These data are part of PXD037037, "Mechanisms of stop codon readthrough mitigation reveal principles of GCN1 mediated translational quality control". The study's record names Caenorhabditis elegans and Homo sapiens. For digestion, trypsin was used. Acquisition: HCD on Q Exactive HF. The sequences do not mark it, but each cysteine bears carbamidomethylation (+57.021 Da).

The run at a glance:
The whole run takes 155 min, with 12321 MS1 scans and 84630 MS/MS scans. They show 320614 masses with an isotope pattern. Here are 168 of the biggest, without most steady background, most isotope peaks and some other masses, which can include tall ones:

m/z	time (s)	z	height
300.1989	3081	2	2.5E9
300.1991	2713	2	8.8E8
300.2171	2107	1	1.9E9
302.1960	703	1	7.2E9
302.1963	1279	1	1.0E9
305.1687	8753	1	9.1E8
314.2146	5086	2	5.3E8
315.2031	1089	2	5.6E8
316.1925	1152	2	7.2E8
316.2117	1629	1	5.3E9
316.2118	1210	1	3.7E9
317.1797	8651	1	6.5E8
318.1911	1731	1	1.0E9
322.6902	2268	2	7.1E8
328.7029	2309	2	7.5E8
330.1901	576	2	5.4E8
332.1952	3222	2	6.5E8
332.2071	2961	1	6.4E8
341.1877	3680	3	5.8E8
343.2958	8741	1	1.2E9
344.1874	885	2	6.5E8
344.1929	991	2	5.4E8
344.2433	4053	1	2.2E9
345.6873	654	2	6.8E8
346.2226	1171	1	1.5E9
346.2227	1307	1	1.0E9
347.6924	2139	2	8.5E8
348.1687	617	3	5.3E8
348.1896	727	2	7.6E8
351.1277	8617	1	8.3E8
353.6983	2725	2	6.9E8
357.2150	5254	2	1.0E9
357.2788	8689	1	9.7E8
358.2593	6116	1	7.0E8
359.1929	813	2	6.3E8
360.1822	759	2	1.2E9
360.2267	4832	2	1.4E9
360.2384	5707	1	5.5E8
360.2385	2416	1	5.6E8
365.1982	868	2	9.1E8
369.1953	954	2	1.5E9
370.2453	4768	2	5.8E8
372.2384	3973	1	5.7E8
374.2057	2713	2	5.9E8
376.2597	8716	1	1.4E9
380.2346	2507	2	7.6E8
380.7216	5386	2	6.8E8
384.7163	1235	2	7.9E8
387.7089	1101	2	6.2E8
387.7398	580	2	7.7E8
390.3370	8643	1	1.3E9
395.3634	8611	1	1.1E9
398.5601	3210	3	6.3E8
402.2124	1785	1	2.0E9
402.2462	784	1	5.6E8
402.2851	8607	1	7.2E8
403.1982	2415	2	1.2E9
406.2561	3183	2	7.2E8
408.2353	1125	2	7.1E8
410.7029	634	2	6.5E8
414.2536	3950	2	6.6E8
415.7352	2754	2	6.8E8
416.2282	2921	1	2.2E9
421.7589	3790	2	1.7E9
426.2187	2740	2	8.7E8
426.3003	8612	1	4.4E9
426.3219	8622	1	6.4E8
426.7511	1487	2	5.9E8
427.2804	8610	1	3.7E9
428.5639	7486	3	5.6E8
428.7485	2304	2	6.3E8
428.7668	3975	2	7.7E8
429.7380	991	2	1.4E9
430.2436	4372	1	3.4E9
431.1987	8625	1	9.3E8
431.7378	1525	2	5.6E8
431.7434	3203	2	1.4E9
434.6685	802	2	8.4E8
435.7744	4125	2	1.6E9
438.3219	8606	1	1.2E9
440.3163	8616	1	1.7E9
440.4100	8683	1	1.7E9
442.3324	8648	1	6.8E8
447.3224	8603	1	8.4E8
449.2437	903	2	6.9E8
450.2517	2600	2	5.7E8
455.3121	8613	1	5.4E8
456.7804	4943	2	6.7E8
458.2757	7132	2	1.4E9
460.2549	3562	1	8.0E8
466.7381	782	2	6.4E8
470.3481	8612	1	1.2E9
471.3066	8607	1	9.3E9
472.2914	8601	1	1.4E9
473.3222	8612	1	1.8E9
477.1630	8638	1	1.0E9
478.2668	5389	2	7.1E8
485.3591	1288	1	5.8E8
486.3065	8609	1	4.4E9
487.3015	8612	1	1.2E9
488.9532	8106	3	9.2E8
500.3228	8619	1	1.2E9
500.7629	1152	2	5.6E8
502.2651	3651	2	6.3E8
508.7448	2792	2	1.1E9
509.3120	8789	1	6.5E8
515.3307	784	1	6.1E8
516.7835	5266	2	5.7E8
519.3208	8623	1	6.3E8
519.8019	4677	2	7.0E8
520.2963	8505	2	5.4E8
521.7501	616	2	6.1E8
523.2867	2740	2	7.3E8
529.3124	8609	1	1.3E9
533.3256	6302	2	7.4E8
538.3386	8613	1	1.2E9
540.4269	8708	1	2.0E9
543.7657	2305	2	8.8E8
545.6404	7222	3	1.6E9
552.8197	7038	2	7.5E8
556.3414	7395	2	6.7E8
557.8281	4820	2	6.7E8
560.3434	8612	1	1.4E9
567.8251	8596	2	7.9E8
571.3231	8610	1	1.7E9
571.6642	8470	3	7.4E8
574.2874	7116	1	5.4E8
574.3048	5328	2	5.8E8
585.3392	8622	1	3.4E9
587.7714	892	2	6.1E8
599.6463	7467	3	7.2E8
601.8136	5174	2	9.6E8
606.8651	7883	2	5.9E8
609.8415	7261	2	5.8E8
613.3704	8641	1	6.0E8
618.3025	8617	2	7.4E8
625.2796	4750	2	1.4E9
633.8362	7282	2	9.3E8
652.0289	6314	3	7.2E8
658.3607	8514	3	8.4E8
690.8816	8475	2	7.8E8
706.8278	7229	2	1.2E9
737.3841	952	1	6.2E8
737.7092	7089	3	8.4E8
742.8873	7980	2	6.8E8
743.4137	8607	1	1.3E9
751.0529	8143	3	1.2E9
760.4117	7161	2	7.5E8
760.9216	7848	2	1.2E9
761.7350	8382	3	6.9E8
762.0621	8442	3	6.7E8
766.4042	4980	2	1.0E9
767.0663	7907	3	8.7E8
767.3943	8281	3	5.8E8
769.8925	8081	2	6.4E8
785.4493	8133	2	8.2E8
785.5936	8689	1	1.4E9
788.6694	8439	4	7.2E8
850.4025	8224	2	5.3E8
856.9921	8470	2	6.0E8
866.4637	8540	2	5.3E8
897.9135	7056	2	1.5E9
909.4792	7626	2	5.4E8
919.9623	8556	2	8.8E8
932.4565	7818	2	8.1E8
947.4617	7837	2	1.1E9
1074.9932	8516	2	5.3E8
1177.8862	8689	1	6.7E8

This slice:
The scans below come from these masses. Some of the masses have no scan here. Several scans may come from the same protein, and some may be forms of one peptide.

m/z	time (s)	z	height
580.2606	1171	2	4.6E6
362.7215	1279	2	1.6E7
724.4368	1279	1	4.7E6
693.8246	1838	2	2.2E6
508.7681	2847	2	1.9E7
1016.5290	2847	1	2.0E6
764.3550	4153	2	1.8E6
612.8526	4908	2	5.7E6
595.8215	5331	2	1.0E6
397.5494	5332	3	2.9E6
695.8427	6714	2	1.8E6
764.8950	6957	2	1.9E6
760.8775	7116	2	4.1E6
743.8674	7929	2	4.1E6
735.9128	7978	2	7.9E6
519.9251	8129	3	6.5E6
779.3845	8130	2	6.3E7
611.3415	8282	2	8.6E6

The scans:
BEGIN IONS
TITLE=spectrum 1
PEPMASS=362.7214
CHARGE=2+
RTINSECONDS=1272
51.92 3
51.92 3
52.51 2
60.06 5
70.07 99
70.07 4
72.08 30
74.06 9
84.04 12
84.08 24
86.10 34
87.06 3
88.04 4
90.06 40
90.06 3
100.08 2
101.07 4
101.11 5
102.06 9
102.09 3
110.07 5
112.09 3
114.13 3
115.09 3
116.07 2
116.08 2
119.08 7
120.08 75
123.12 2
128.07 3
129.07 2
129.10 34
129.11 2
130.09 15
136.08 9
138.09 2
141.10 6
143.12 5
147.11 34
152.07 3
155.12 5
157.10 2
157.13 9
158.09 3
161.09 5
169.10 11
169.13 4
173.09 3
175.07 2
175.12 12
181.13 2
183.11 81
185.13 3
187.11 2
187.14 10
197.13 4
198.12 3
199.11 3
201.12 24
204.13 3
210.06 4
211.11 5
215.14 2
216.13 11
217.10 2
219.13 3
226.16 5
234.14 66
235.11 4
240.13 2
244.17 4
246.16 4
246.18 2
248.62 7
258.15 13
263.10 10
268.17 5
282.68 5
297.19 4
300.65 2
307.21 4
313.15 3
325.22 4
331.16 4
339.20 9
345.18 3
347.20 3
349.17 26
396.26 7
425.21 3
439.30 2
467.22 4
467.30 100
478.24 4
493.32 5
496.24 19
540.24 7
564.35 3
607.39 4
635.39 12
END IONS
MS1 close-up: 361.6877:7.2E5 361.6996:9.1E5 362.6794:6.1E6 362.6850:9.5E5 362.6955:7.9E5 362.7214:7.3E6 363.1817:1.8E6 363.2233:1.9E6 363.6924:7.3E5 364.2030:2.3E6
Match: KPVAAPAA - confident
Protein: Probable sodium/potassium-transporting ATPase subunit beta-3 (nkb-3, Q9XUY5)
Matched peaks: 70.07 immonium P, 72.08 immonium V, 84.08 immonium K-NH3, 90.06 y1, 101.11 a1, 161.09 y2, 226.16 b2, 240.13 y3-H2O, 258.15 y3, 268.17 int. PVA, 282.68 b6++, 307.21 b3-H2O, 325.22 b3, 339.20 int. PVAA, 396.26 b4, 439.30 a5, 467.30 b5, 564.35 b6, 607.39 a7, 635.39 b7

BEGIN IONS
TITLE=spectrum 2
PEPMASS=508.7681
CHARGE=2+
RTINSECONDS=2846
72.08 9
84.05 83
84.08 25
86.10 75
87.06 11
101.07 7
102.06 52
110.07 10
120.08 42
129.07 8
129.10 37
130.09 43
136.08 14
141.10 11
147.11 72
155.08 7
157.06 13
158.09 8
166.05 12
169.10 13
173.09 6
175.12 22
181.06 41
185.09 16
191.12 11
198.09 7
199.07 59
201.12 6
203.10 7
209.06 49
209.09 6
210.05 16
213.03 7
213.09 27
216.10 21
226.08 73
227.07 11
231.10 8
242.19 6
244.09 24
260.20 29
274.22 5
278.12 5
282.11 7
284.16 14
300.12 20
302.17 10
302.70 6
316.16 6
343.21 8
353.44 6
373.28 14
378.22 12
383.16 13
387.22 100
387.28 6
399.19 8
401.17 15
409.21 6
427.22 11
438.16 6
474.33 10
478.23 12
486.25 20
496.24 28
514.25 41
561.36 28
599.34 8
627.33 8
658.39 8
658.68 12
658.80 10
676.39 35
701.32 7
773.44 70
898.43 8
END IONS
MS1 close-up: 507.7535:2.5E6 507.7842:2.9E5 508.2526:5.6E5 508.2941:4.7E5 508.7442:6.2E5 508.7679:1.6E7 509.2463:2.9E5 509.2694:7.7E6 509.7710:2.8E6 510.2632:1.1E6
Match: ENPDSTLIK - confident
Protein: Probable sodium/potassium-transporting ATPase subunit beta-3 (nkb-3, Q9XUY5)
Matched peaks: 84.05 immonium E-H2O, 84.08 immonium K-NH3, 86.10 immonium L/I, 87.06 immonium N, 102.06 a1, 129.10 y1-H2O, 130.09 y1-NH3, 147.11 y1, 185.09 int. PD-CO, 213.09 int. PD, 216.10 a2, 226.08 b2-H2O, 227.07 b2-NH3, 242.19 y2-H2O, 244.09 b2, 260.20 y2, 282.11 int. PDS-H2O, 284.16 int. STL-H2O, 300.12 int. PDS, 302.17 int. STL, 373.28 y3, 378.22 y7-H2O++, 387.22 y7++, 401.17 int. PDST, 438.16 b4-H2O, 474.33 y4, 514.25 int. PDSTL, 561.36 y5, 627.33 int. PDSTLI, 676.39 y6, 773.44 y7

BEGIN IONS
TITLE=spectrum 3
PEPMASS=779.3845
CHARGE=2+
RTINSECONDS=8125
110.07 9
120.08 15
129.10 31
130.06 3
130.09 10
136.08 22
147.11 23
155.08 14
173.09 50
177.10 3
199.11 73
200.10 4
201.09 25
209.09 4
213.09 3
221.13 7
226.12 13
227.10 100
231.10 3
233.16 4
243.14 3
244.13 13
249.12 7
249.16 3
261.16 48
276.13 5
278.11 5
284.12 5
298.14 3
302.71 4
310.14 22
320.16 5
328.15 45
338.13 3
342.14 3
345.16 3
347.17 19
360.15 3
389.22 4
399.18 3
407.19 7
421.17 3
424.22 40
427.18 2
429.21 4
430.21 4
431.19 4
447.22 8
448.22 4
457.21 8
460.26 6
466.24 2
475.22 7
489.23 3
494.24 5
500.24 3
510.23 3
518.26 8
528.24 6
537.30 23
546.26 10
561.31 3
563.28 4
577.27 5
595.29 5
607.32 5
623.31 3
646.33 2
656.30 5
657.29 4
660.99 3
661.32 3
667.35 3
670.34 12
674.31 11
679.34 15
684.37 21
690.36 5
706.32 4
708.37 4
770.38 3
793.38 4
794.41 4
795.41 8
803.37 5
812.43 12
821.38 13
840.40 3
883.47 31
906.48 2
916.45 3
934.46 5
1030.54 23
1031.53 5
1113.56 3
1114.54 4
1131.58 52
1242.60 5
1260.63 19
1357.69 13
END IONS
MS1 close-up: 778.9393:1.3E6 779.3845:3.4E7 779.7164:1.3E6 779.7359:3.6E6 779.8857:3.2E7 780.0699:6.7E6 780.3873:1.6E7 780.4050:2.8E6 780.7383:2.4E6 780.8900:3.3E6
Match: AEPETFAQFLYNK - confident
Protein: Probable sodium/potassium-transporting ATPase subunit beta-3 (nkb-3, Q9XUY5)
Matched peaks: 120.08 immonium F, 129.10 y1-H2O, 130.09 y1-NH3, 136.08 immonium Y, 147.11 y1, 173.09 a2, 199.11 int. EP-CO, 200.10 int. AQ, 201.09 b2, 209.09 int. EP-H2O, 213.09 int. ET-H2O, 221.13 int. TF-CO, 227.10 int. EP, 231.10 int. ET, 244.13 y2-NH3, 249.12 int. TF, 261.16 y2, 276.13 int. QF, 278.11 int. YN, 298.14 b3, 310.14 int. PET-H2O, 320.16 int. TFA, 328.15 int. PET, 347.17 int. FAQ, 407.19 y3-NH3, 424.22 y3, 427.18 b4, 448.22 int. TFAQ, 460.26 int. AQFL, 475.22 int. PETF, 494.24 int. FAQF, 537.30 y4, 657.29 b6-H2O, 667.35 y5-NH3, 670.34 y11-H2O++, 674.31 int. PETFAQ, 679.34 y11++, 684.37 y5, 770.38 p-H2O++, 795.41 y6-NH3, 812.43 y6, 883.47 y7, 1030.54 y8, 1113.56 y9-H2O, 1131.58 y9, 1260.63 y10, 1357.69 y11

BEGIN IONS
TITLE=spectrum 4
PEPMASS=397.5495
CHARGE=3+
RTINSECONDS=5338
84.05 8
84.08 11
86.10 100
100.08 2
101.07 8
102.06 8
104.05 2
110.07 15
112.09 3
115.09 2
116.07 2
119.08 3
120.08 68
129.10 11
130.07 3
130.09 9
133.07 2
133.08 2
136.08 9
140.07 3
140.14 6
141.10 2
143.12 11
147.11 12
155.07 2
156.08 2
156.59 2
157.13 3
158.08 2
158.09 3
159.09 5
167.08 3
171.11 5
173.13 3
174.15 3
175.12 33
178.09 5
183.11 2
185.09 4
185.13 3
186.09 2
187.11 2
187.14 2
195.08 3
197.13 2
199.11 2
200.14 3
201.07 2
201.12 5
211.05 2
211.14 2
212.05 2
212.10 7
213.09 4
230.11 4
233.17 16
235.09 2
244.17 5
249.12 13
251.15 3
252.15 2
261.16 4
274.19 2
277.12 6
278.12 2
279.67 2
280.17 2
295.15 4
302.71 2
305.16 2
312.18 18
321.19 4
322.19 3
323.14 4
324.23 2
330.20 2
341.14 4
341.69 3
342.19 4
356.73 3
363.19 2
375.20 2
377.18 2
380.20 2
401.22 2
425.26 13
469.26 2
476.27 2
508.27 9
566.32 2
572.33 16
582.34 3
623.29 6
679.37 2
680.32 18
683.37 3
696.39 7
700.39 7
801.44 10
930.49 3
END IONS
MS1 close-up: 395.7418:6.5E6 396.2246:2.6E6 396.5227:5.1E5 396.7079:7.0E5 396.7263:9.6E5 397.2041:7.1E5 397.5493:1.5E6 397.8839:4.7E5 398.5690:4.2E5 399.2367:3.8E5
Match: LFETQFIHR - confident
Protein: Probable very-long-chain enoyl-CoA reductase art-1 (art-1, Q9N5Y2)
Matched peaks: 84.05 immonium E-H2O, 86.10 immonium L/I, 101.07 immonium Q, 102.06 immonium E, 110.07 immonium H, 112.09 immonium R-NH3, 120.08 immonium F, 156.59 y2++, 158.09 y1-NH3, 175.12 y1, 212.10 int. TQ-H2O, 230.11 int. TQ, 233.17 a2, 249.12 int. FE-CO, 251.15 int. IH, 261.16 b2, 277.12 int. FE, 295.15 y2-NH3, 312.18 y2, 342.19 y5-NH3++, 377.18 int. TQF, 401.22 y6++, 425.26 y3, 572.33 y4, 683.37 y5-NH3, 700.39 y5, 801.44 y6, 930.49 y7

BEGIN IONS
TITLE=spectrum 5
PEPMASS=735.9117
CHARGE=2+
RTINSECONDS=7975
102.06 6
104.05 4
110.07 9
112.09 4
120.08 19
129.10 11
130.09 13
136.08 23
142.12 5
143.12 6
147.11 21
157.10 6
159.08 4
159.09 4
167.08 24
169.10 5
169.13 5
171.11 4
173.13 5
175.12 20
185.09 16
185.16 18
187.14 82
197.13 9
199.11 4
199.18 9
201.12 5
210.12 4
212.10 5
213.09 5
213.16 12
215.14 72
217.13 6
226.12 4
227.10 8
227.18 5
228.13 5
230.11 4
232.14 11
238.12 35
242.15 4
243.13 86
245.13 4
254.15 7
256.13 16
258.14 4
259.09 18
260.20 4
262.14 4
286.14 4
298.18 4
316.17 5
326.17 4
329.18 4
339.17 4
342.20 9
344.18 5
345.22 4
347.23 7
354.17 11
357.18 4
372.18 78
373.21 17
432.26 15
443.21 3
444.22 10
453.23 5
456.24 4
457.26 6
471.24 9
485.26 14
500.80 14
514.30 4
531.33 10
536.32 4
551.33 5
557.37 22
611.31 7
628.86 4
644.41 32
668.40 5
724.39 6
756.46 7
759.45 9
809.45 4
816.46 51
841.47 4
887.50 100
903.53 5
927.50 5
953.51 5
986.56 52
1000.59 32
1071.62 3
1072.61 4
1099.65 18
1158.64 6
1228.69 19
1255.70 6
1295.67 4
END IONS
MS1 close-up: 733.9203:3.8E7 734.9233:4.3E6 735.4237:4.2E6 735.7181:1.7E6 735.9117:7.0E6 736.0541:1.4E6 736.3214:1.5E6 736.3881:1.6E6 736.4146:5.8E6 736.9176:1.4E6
Match: IEELVAGDIVSIGR - confident
Protein: Probable manganese-transporting ATPase catp-8 (catp-8, P90747)
Matched peaks: 102.06 immonium E, 112.09 immonium R-NH3, 143.12 int. VA-CO, 171.11 int. VA, 173.13 int. SI-CO, 175.12 y1, 185.16 int. LV-CO, 201.12 int. SI, 213.16 int. LV, 215.14 a2, 228.13 int. VAG, 232.14 y2, 243.13 b2, 258.14 int. SIG, 259.09 int. EE, 286.14 int. GDI, 342.20 int. ELV, 344.18 a3, 345.22 y3, 354.17 b3-H2O, 357.18 int. AGDI, 372.18 b3, 432.26 y4, 457.26 a4, 485.26 b4, 514.30 y5-NH3, 531.33 y5, 644.41 y6, 816.46 y8, 887.50 y9, 986.56 y10, 1099.65 y11, 1228.69 y12

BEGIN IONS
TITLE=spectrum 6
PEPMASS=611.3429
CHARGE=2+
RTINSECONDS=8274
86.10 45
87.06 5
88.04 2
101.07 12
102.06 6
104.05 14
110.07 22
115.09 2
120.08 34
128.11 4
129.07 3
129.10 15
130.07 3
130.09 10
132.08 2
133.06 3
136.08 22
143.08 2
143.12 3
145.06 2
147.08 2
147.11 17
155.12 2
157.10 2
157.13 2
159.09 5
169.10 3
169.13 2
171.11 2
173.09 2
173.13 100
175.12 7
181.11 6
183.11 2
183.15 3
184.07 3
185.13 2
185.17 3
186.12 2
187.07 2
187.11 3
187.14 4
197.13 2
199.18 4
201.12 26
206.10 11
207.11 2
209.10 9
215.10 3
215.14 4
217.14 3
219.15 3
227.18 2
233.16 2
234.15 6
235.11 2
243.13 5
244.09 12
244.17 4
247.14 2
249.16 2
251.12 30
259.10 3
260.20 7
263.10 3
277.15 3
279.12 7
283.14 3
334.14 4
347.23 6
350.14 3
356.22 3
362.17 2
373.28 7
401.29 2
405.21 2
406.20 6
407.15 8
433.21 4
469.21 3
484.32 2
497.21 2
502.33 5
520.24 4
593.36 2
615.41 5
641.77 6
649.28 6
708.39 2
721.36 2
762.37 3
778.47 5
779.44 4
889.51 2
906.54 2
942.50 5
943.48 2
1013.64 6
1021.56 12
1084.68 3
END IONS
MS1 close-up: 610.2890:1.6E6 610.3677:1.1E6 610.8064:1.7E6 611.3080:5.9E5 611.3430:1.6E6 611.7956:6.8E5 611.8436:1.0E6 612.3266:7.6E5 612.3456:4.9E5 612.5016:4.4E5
Match: TVDQYLELLK - confident
Protein: Dynactin subunit 1 (dnc-1, E2JKZ0)
Matched peaks: 86.10 immonium L/I, 88.04 immonium D, 101.07 immonium Q, 102.06 immonium E, 129.10 y1-H2O, 130.09 y1-NH3, 136.08 immonium Y, 147.11 y1, 173.13 a2, 183.11 b2-H2O, 201.12 b2, 260.20 y2, 356.22 int. LEL, 373.28 y3, 405.21 int. QYL, 406.20 int. YLE, 407.15 int. DQY, 484.32 y4-H2O, 502.33 y4, 520.24 int. DQYL, 615.41 y5, 778.47 y6, 889.51 y7-NH3, 906.54 y7, 1021.56 y8

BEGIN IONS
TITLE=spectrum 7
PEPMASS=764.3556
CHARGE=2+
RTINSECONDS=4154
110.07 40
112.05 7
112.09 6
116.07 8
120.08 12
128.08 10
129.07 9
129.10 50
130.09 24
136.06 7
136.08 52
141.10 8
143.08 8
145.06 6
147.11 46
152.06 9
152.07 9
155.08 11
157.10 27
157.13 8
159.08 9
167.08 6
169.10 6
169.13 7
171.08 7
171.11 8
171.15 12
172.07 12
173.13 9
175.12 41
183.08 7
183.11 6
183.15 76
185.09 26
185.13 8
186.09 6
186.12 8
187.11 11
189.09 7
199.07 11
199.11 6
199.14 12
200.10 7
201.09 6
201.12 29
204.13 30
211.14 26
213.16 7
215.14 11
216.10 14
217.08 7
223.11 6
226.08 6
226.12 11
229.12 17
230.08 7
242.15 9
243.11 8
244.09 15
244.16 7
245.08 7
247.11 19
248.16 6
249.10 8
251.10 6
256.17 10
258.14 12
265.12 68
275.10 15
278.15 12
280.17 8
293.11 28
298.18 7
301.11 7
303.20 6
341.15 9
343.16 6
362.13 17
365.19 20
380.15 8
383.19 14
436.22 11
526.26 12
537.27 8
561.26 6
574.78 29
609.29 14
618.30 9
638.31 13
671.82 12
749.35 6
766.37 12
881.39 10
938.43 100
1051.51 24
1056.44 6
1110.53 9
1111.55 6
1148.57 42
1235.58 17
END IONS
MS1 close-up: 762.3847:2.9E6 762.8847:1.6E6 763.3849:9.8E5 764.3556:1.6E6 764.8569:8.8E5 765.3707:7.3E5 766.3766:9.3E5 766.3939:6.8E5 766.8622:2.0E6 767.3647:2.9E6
Match: EYSPIGDQTTASMK - confident
Protein: Serine protease K12H4.7 (CELE_F19C7.2, Q19589)
Matched peaks: 129.10 y1-H2O, 130.09 y1-NH3, 136.08 immonium Y, 147.11 y1, 265.12 a2, 275.10 b2-H2O, 278.15 y2, 280.17 int. SPI-H2O, 293.11 b2, 298.18 int. SPI, 301.11 int. GDQ, 362.13 b3-H2O, 365.19 y3, 380.15 b3, 383.19 int. PIGD, 436.22 y4, 526.26 y10++, 537.27 y5, 574.78 y11++, 609.29 y12-H2O++, 618.30 y12++, 638.31 y6, 749.35 y7-NH3, 766.37 y7, 881.39 y8, 938.43 y9, 1051.51 y10, 1148.57 y11, 1235.58 y12

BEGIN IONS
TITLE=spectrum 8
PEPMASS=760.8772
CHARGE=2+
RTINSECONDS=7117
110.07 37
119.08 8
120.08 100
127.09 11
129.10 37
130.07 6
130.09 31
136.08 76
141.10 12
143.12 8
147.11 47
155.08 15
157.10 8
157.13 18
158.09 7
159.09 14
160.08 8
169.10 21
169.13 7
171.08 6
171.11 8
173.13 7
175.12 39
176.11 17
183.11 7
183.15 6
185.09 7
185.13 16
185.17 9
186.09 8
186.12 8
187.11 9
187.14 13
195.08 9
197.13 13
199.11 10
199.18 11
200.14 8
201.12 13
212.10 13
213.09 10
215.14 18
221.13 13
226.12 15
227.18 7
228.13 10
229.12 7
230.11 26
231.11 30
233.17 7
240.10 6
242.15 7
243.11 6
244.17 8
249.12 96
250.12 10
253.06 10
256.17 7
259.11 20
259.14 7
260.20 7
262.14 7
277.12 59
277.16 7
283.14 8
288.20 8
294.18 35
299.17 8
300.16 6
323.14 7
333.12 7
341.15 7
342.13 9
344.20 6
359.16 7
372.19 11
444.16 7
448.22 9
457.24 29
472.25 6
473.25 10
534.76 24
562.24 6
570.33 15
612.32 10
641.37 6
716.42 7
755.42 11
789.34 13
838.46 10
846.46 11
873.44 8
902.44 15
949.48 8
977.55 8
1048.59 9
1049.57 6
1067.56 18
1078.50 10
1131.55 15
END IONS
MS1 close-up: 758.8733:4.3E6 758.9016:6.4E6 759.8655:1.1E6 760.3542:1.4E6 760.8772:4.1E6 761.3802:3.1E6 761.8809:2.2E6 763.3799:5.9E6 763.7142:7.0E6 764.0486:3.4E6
Match: EFITQM(ox)NALYFK - confident
Protein: Serine protease K12H4.7 (CELE_F19C7.2, Q19589)
Matched peaks: 120.08 immonium F, 129.10 y1-H2O, 130.09 y1-NH3, 136.08 immonium Y, 147.11 y1, 249.12 a2, 259.11 b2-H2O, 277.12 b2, 277.16 y2-NH3, 294.18 y2, 299.17 int. NAL, 333.12 int. M(ox)NA, 457.24 y3, 473.25 b4-H2O, 570.33 y4, 641.37 y5, 755.42 y6, 902.44 y7, 1067.56 y9-CH4SO, 1131.55 y9

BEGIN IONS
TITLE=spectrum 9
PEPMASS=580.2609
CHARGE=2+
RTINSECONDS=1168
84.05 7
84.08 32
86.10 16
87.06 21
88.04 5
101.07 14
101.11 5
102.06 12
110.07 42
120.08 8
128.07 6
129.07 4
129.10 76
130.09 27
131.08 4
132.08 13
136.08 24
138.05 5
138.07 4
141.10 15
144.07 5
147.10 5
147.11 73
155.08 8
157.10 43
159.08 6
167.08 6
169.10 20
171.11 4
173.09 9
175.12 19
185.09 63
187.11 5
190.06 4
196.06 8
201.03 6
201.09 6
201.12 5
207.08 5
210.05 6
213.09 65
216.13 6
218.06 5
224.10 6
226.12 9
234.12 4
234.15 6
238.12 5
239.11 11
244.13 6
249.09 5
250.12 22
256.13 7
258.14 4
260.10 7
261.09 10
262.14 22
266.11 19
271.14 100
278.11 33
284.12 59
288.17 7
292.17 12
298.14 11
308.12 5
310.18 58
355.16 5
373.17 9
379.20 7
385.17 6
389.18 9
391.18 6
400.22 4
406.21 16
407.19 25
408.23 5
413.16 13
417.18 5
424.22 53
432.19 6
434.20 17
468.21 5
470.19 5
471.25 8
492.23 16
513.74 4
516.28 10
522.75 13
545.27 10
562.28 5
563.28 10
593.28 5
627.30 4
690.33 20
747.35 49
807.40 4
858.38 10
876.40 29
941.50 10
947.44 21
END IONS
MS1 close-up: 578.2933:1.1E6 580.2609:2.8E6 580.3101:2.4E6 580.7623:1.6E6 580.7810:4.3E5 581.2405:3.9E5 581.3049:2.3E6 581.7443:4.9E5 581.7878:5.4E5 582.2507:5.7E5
Match: DPAEGPTTEDK - confident
Protein: Serine protease K12H4.7 (CELE_F19C7.2, Q19589)
Matched peaks: 84.05 immonium E-H2O, 84.08 immonium K-NH3, 88.04 a1, 101.11 immonium K, 102.06 immonium E, 129.10 y1-H2O, 130.09 y1-NH3, 147.11 y1, 185.09 a2, 213.09 b2, 244.13 y2-H2O, 256.13 a3, 262.14 y2, 266.11 b3-H2O, 284.12 b3, 298.14 int. PAE, 355.16 int. PAEG, 373.17 y3-H2O, 385.17 a4, 391.18 y3, 413.16 b4, 470.19 b5, 492.23 y4, 513.74 y10-H2O++, 522.75 y10++, 593.28 y5, 690.33 y6, 747.35 y7, 858.38 y8-H2O, 876.40 y8, 947.44 y9

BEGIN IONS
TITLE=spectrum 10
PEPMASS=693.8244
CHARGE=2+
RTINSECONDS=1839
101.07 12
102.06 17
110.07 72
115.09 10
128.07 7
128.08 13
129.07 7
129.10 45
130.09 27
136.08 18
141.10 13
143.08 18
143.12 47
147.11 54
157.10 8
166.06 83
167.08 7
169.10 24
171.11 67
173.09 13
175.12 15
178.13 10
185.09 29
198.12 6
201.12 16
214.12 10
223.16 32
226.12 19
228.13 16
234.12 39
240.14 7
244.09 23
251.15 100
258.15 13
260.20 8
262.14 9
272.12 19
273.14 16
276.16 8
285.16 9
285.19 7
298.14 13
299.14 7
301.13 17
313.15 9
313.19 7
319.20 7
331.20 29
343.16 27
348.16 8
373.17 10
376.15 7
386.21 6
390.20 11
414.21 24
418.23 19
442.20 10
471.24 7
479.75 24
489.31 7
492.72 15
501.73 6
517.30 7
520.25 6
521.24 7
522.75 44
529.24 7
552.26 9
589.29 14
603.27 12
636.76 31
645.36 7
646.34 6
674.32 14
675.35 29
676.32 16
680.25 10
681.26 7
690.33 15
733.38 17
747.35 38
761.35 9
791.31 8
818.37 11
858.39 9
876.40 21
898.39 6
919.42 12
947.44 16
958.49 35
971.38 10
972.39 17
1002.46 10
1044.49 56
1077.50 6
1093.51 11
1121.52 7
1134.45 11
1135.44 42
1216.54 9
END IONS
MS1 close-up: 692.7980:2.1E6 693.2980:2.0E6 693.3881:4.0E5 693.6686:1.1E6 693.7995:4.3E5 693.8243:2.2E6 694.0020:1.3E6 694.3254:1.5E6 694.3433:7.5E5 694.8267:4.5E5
Against scan 9, the neutral mass is about 227.13 Da heavier. Recurring here: that scan's y1, y2, y6, y7, y8, y9 and y10++.
Match: VAGDPAEGPTTEDK - confident
Protein: Serine protease K12H4.7 (CELE_F19C7.2, Q19589)
Matched peaks: 102.06 immonium E, 129.10 y1-H2O, 130.09 y1-NH3, 143.12 a2, 147.11 y1, 171.11 b2, 228.13 b3, 244.09 int. AGD, 262.14 y2, 298.14 int. PAE, 343.16 b4, 373.17 y3-H2O, 522.75 y10++, 690.33 y6, 747.35 y7, 858.39 y8-H2O, 876.40 y8, 947.44 y9, 1044.49 y10, 1216.54 y12

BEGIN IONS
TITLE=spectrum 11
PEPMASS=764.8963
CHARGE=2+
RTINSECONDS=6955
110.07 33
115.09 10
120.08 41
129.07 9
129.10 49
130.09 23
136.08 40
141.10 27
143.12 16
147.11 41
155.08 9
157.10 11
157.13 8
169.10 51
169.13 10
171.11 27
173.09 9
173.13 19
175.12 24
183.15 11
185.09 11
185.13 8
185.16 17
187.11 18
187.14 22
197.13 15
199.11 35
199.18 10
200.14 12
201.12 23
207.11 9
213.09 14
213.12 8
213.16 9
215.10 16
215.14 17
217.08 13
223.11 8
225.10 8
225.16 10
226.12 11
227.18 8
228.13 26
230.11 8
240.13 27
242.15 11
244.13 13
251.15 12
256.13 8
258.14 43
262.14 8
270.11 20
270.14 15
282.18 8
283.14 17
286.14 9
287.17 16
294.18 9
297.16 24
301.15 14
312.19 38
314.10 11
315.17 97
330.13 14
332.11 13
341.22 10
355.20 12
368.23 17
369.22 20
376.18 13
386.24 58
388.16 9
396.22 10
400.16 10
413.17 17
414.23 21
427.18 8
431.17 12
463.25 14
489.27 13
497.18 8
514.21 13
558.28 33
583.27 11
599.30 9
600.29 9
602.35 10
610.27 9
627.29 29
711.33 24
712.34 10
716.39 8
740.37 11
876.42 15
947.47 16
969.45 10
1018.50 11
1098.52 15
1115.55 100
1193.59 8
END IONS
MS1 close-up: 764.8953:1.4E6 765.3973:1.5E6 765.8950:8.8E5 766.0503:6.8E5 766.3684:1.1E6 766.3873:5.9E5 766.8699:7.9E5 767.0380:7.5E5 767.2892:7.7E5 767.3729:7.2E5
Match: SGLGVPAACNLLNDK - confident
Protein: Serine protease K12H4.7 (CELE_F19C7.2, Q19589)
Matched peaks: 129.10 y1-H2O, 130.09 y1-NH3, 147.11 y1, 228.13 int. GLG, 240.13 b3-H2O, 244.13 y2-H2O, 258.14 b3, 262.14 y2, 287.17 a4, 297.16 b4-H2O, 315.17 b4, 341.22 int. NLL, 386.24 a5, 388.16 int. CNL, 396.22 b5-H2O, 400.16 int. PAAC, 414.23 b5, 489.27 y4, 514.21 int. PAACN, 558.28 y10++, 599.30 y11-NH3++, 602.35 y5, 627.29 int. PAACNL, 716.39 y6, 876.42 y7, 947.47 y8, 1018.50 y9, 1098.52 y10-NH3, 1115.55 y10

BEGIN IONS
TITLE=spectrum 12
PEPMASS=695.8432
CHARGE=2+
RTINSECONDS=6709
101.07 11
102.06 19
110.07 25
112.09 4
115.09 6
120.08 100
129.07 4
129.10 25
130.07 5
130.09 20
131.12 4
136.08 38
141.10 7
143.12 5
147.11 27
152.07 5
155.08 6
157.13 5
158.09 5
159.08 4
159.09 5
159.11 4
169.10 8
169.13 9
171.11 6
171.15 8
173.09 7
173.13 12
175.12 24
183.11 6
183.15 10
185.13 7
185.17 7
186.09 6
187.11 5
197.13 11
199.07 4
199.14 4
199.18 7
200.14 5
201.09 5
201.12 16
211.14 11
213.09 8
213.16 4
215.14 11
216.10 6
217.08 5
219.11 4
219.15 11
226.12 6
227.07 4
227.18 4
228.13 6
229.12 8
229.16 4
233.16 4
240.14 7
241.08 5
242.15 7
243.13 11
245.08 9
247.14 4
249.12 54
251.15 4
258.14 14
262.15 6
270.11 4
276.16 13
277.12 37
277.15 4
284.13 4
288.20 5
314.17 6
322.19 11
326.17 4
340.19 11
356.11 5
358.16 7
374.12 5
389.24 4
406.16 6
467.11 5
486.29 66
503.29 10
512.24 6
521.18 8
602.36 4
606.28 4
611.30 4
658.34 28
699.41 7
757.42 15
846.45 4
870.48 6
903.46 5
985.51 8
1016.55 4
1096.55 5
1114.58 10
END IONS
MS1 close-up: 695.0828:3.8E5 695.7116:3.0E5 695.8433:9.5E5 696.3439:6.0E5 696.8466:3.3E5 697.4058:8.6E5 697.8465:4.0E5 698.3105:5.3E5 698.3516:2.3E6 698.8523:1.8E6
Match: FEEDLVGDPLEK - confident
Protein: Probable manganese-transporting ATPase catp-8 (catp-8, P90747)
Matched peaks: 102.06 immonium E, 120.08 immonium F, 129.10 y1-H2O, 130.09 y1-NH3, 147.11 y1, 183.15 int. PL-CO, 185.17 int. LV-CO, 201.12 int. DL-CO, 211.14 int. PL, 213.09 int. DP, 213.16 int. LV, 215.14 int. LE-CO, 217.08 int. ED-CO, 227.07 int. ED-H2O, 229.12 int. DL, 243.13 int. LE, 245.08 int. ED, 249.12 a2, 258.14 y2-H2O, 270.11 int. GDP, 276.16 y2, 277.12 b2, 326.17 int. DPL, 340.19 int. PLE, 356.11 int. EED-H2O, 358.16 int. EDL, 374.12 int. EED, 389.24 y3, 406.16 b3, 486.29 y4, 521.18 b4, 658.34 y6, 757.42 y7, 870.48 y8, 985.51 y9, 1096.55 y10-H2O, 1114.58 y10

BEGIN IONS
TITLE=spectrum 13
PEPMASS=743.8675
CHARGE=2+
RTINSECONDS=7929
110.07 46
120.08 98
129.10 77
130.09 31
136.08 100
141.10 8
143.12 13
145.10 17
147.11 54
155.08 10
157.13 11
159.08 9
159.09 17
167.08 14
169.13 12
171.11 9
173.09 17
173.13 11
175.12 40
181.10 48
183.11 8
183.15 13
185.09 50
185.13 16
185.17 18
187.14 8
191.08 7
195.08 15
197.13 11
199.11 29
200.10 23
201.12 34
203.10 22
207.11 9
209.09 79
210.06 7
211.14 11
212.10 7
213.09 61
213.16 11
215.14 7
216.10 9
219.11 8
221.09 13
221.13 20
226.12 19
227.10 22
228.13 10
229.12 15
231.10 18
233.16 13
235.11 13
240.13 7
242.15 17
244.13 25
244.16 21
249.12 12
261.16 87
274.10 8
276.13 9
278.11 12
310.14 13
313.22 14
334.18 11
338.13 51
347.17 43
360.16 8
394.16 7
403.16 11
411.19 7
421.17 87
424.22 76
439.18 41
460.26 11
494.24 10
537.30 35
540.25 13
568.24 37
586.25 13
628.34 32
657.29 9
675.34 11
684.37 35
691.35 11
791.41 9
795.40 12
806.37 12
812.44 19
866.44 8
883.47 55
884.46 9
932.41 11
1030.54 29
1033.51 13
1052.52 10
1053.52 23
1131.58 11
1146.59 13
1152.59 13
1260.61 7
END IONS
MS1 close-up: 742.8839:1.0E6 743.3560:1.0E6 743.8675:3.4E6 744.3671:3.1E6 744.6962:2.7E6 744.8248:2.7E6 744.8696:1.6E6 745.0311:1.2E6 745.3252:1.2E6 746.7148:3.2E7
Relative to scan 3, this peptide measures about 71.03 Da lighter. The peaks in common include that scan's y2, y3, y4, y5, y6, y7, y8 and y9. Moved by the same mass: that scan's b3 to 227.10 (b2 here).
Match: EPETFAQFLYNK - confident
Protein: Probable sodium/potassium-transporting ATPase subunit beta-3 (nkb-3, Q9XUY5)
Matched peaks: 120.08 immonium F, 129.10 y1-H2O, 130.09 y1-NH3, 136.08 immonium Y, 147.11 y1, 199.11 a2, 200.10 int. AQ, 203.10 int. ET-CO, 209.09 b2-H2O, 213.09 int. ET-H2O, 219.11 int. FA, 221.13 int. TF-CO, 227.10 b2, 231.10 int. ET, 244.13 y2-NH3, 249.12 int. TF, 261.16 y2, 276.13 int. QF, 278.11 int. YN, 338.13 b3-H2O, 347.17 int. FAQ, 424.22 y3, 439.18 b4-H2O, 460.26 int. AQFL, 494.24 int. FAQF, 537.30 y4, 586.25 b5-H2O, 657.29 b6-H2O, 684.37 y5, 795.40 y6-NH3, 812.44 y6, 866.44 y7-NH3, 883.47 y7, 932.41 b8-H2O, 1030.54 y8, 1131.58 y9

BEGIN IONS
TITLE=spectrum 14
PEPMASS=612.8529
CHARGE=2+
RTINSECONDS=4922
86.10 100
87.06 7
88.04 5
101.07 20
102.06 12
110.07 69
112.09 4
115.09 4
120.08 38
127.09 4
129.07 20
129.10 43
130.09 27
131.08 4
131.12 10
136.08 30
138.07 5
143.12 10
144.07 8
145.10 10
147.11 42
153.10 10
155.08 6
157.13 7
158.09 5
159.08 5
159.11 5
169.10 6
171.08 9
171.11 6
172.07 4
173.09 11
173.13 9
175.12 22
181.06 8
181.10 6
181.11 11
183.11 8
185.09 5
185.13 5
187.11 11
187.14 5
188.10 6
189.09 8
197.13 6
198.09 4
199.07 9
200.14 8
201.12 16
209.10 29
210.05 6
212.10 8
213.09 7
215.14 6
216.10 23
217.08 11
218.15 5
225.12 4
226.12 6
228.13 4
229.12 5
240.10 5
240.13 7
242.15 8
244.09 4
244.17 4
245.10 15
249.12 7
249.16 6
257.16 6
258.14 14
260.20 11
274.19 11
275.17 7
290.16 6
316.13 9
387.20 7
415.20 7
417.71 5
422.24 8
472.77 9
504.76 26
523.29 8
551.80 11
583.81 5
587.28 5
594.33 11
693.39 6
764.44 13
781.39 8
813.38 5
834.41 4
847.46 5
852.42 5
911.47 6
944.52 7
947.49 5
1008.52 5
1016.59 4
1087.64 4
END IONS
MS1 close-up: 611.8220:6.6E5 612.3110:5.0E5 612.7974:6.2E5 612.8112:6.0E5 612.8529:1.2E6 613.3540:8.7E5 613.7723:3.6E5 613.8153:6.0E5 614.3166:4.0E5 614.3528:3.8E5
Match: HAVDLSQTILK - confident
Protein: Dynactin subunit 1 (dnc-1, E2JKZ0)
Matched peaks: 86.10 immonium L/I, 88.04 immonium D, 101.07 immonium Q, 110.07 immonium H, 129.10 y1-H2O, 130.09 y1-NH3, 147.11 y1, 181.11 a2, 209.10 b2, 260.20 y2, 290.16 b3-H2O, 417.71 b8-H2O++, 834.41 b8-H2O, 852.42 b8, 947.49 b9-H2O, 1016.59 y9, 1087.64 y10
Probable second peptide in the scan: TNPM(ox)AVATFQK [z=2] - 216.10 b2, 275.17 y2, 422.24 y3, 523.29 y4, 594.33 y5, 693.39 y6, 911.47 y8, 1008.52 y9

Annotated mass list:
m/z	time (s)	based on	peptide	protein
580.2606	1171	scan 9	DPAEGPTTEDK	Serine protease K12H4.7 (Q19589)
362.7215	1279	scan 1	KPVAAPAA	nkb-3
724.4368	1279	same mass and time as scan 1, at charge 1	KPVAAPAA	nkb-3
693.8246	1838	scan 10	VAGDPAEGPTTEDK	Serine protease K12H4.7 (Q19589)
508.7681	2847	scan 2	ENPDSTLIK	nkb-3
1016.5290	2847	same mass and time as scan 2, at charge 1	ENPDSTLIK	nkb-3
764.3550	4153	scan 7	EYSPIGDQTTASMK	Serine protease K12H4.7 (Q19589)
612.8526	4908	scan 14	HAVDLSQTILK	dnc-1
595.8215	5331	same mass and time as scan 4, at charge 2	LFETQFIHR	art-1
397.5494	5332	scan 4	LFETQFIHR	art-1
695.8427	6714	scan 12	FEEDLVGDPLEK	catp-8
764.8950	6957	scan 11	SGLGVPAACNLLNDK	Serine protease K12H4.7 (Q19589)
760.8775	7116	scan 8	EFITQM(ox)NALYFK	Serine protease K12H4.7 (Q19589)
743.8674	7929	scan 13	EPETFAQFLYNK	nkb-3
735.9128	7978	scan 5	IEELVAGDIVSIGR	catp-8
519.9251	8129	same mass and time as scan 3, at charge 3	AEPETFAQFLYNK	nkb-3
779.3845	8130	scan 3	AEPETFAQFLYNK	nkb-3
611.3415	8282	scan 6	TVDQYLELLK	dnc-1

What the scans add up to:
- Scans 1, 2, 3 and 13: 4 peptides of Probable sodium/potassium-transporting ATPase subunit beta-3 (nkb-3, Q9XUY5). These scans cover residues 21-33, 103-111 and 310-317 of its 317 residues.
- Scans 5 and 12: 2 peptides of Probable manganese-transporting ATPase catp-8 (catp-8, P90747). These scans cover residues 263-276 and 531-542 of its 1178 residues.
- Scans 6 and 14: 2 peptides of Dynactin subunit 1 (dnc-1, E2JKZ0). These scans cover residues 612-622 and 807-816 of its 1351 residues.
- Scans 7, 8, 9, 10 and 11: 5 peptides of Serine protease K12H4.7 (CELE_F19C7.2, Q19589). These scans cover residues 33-46, 136-149, 162-173 and 308-322 of its 540 residues.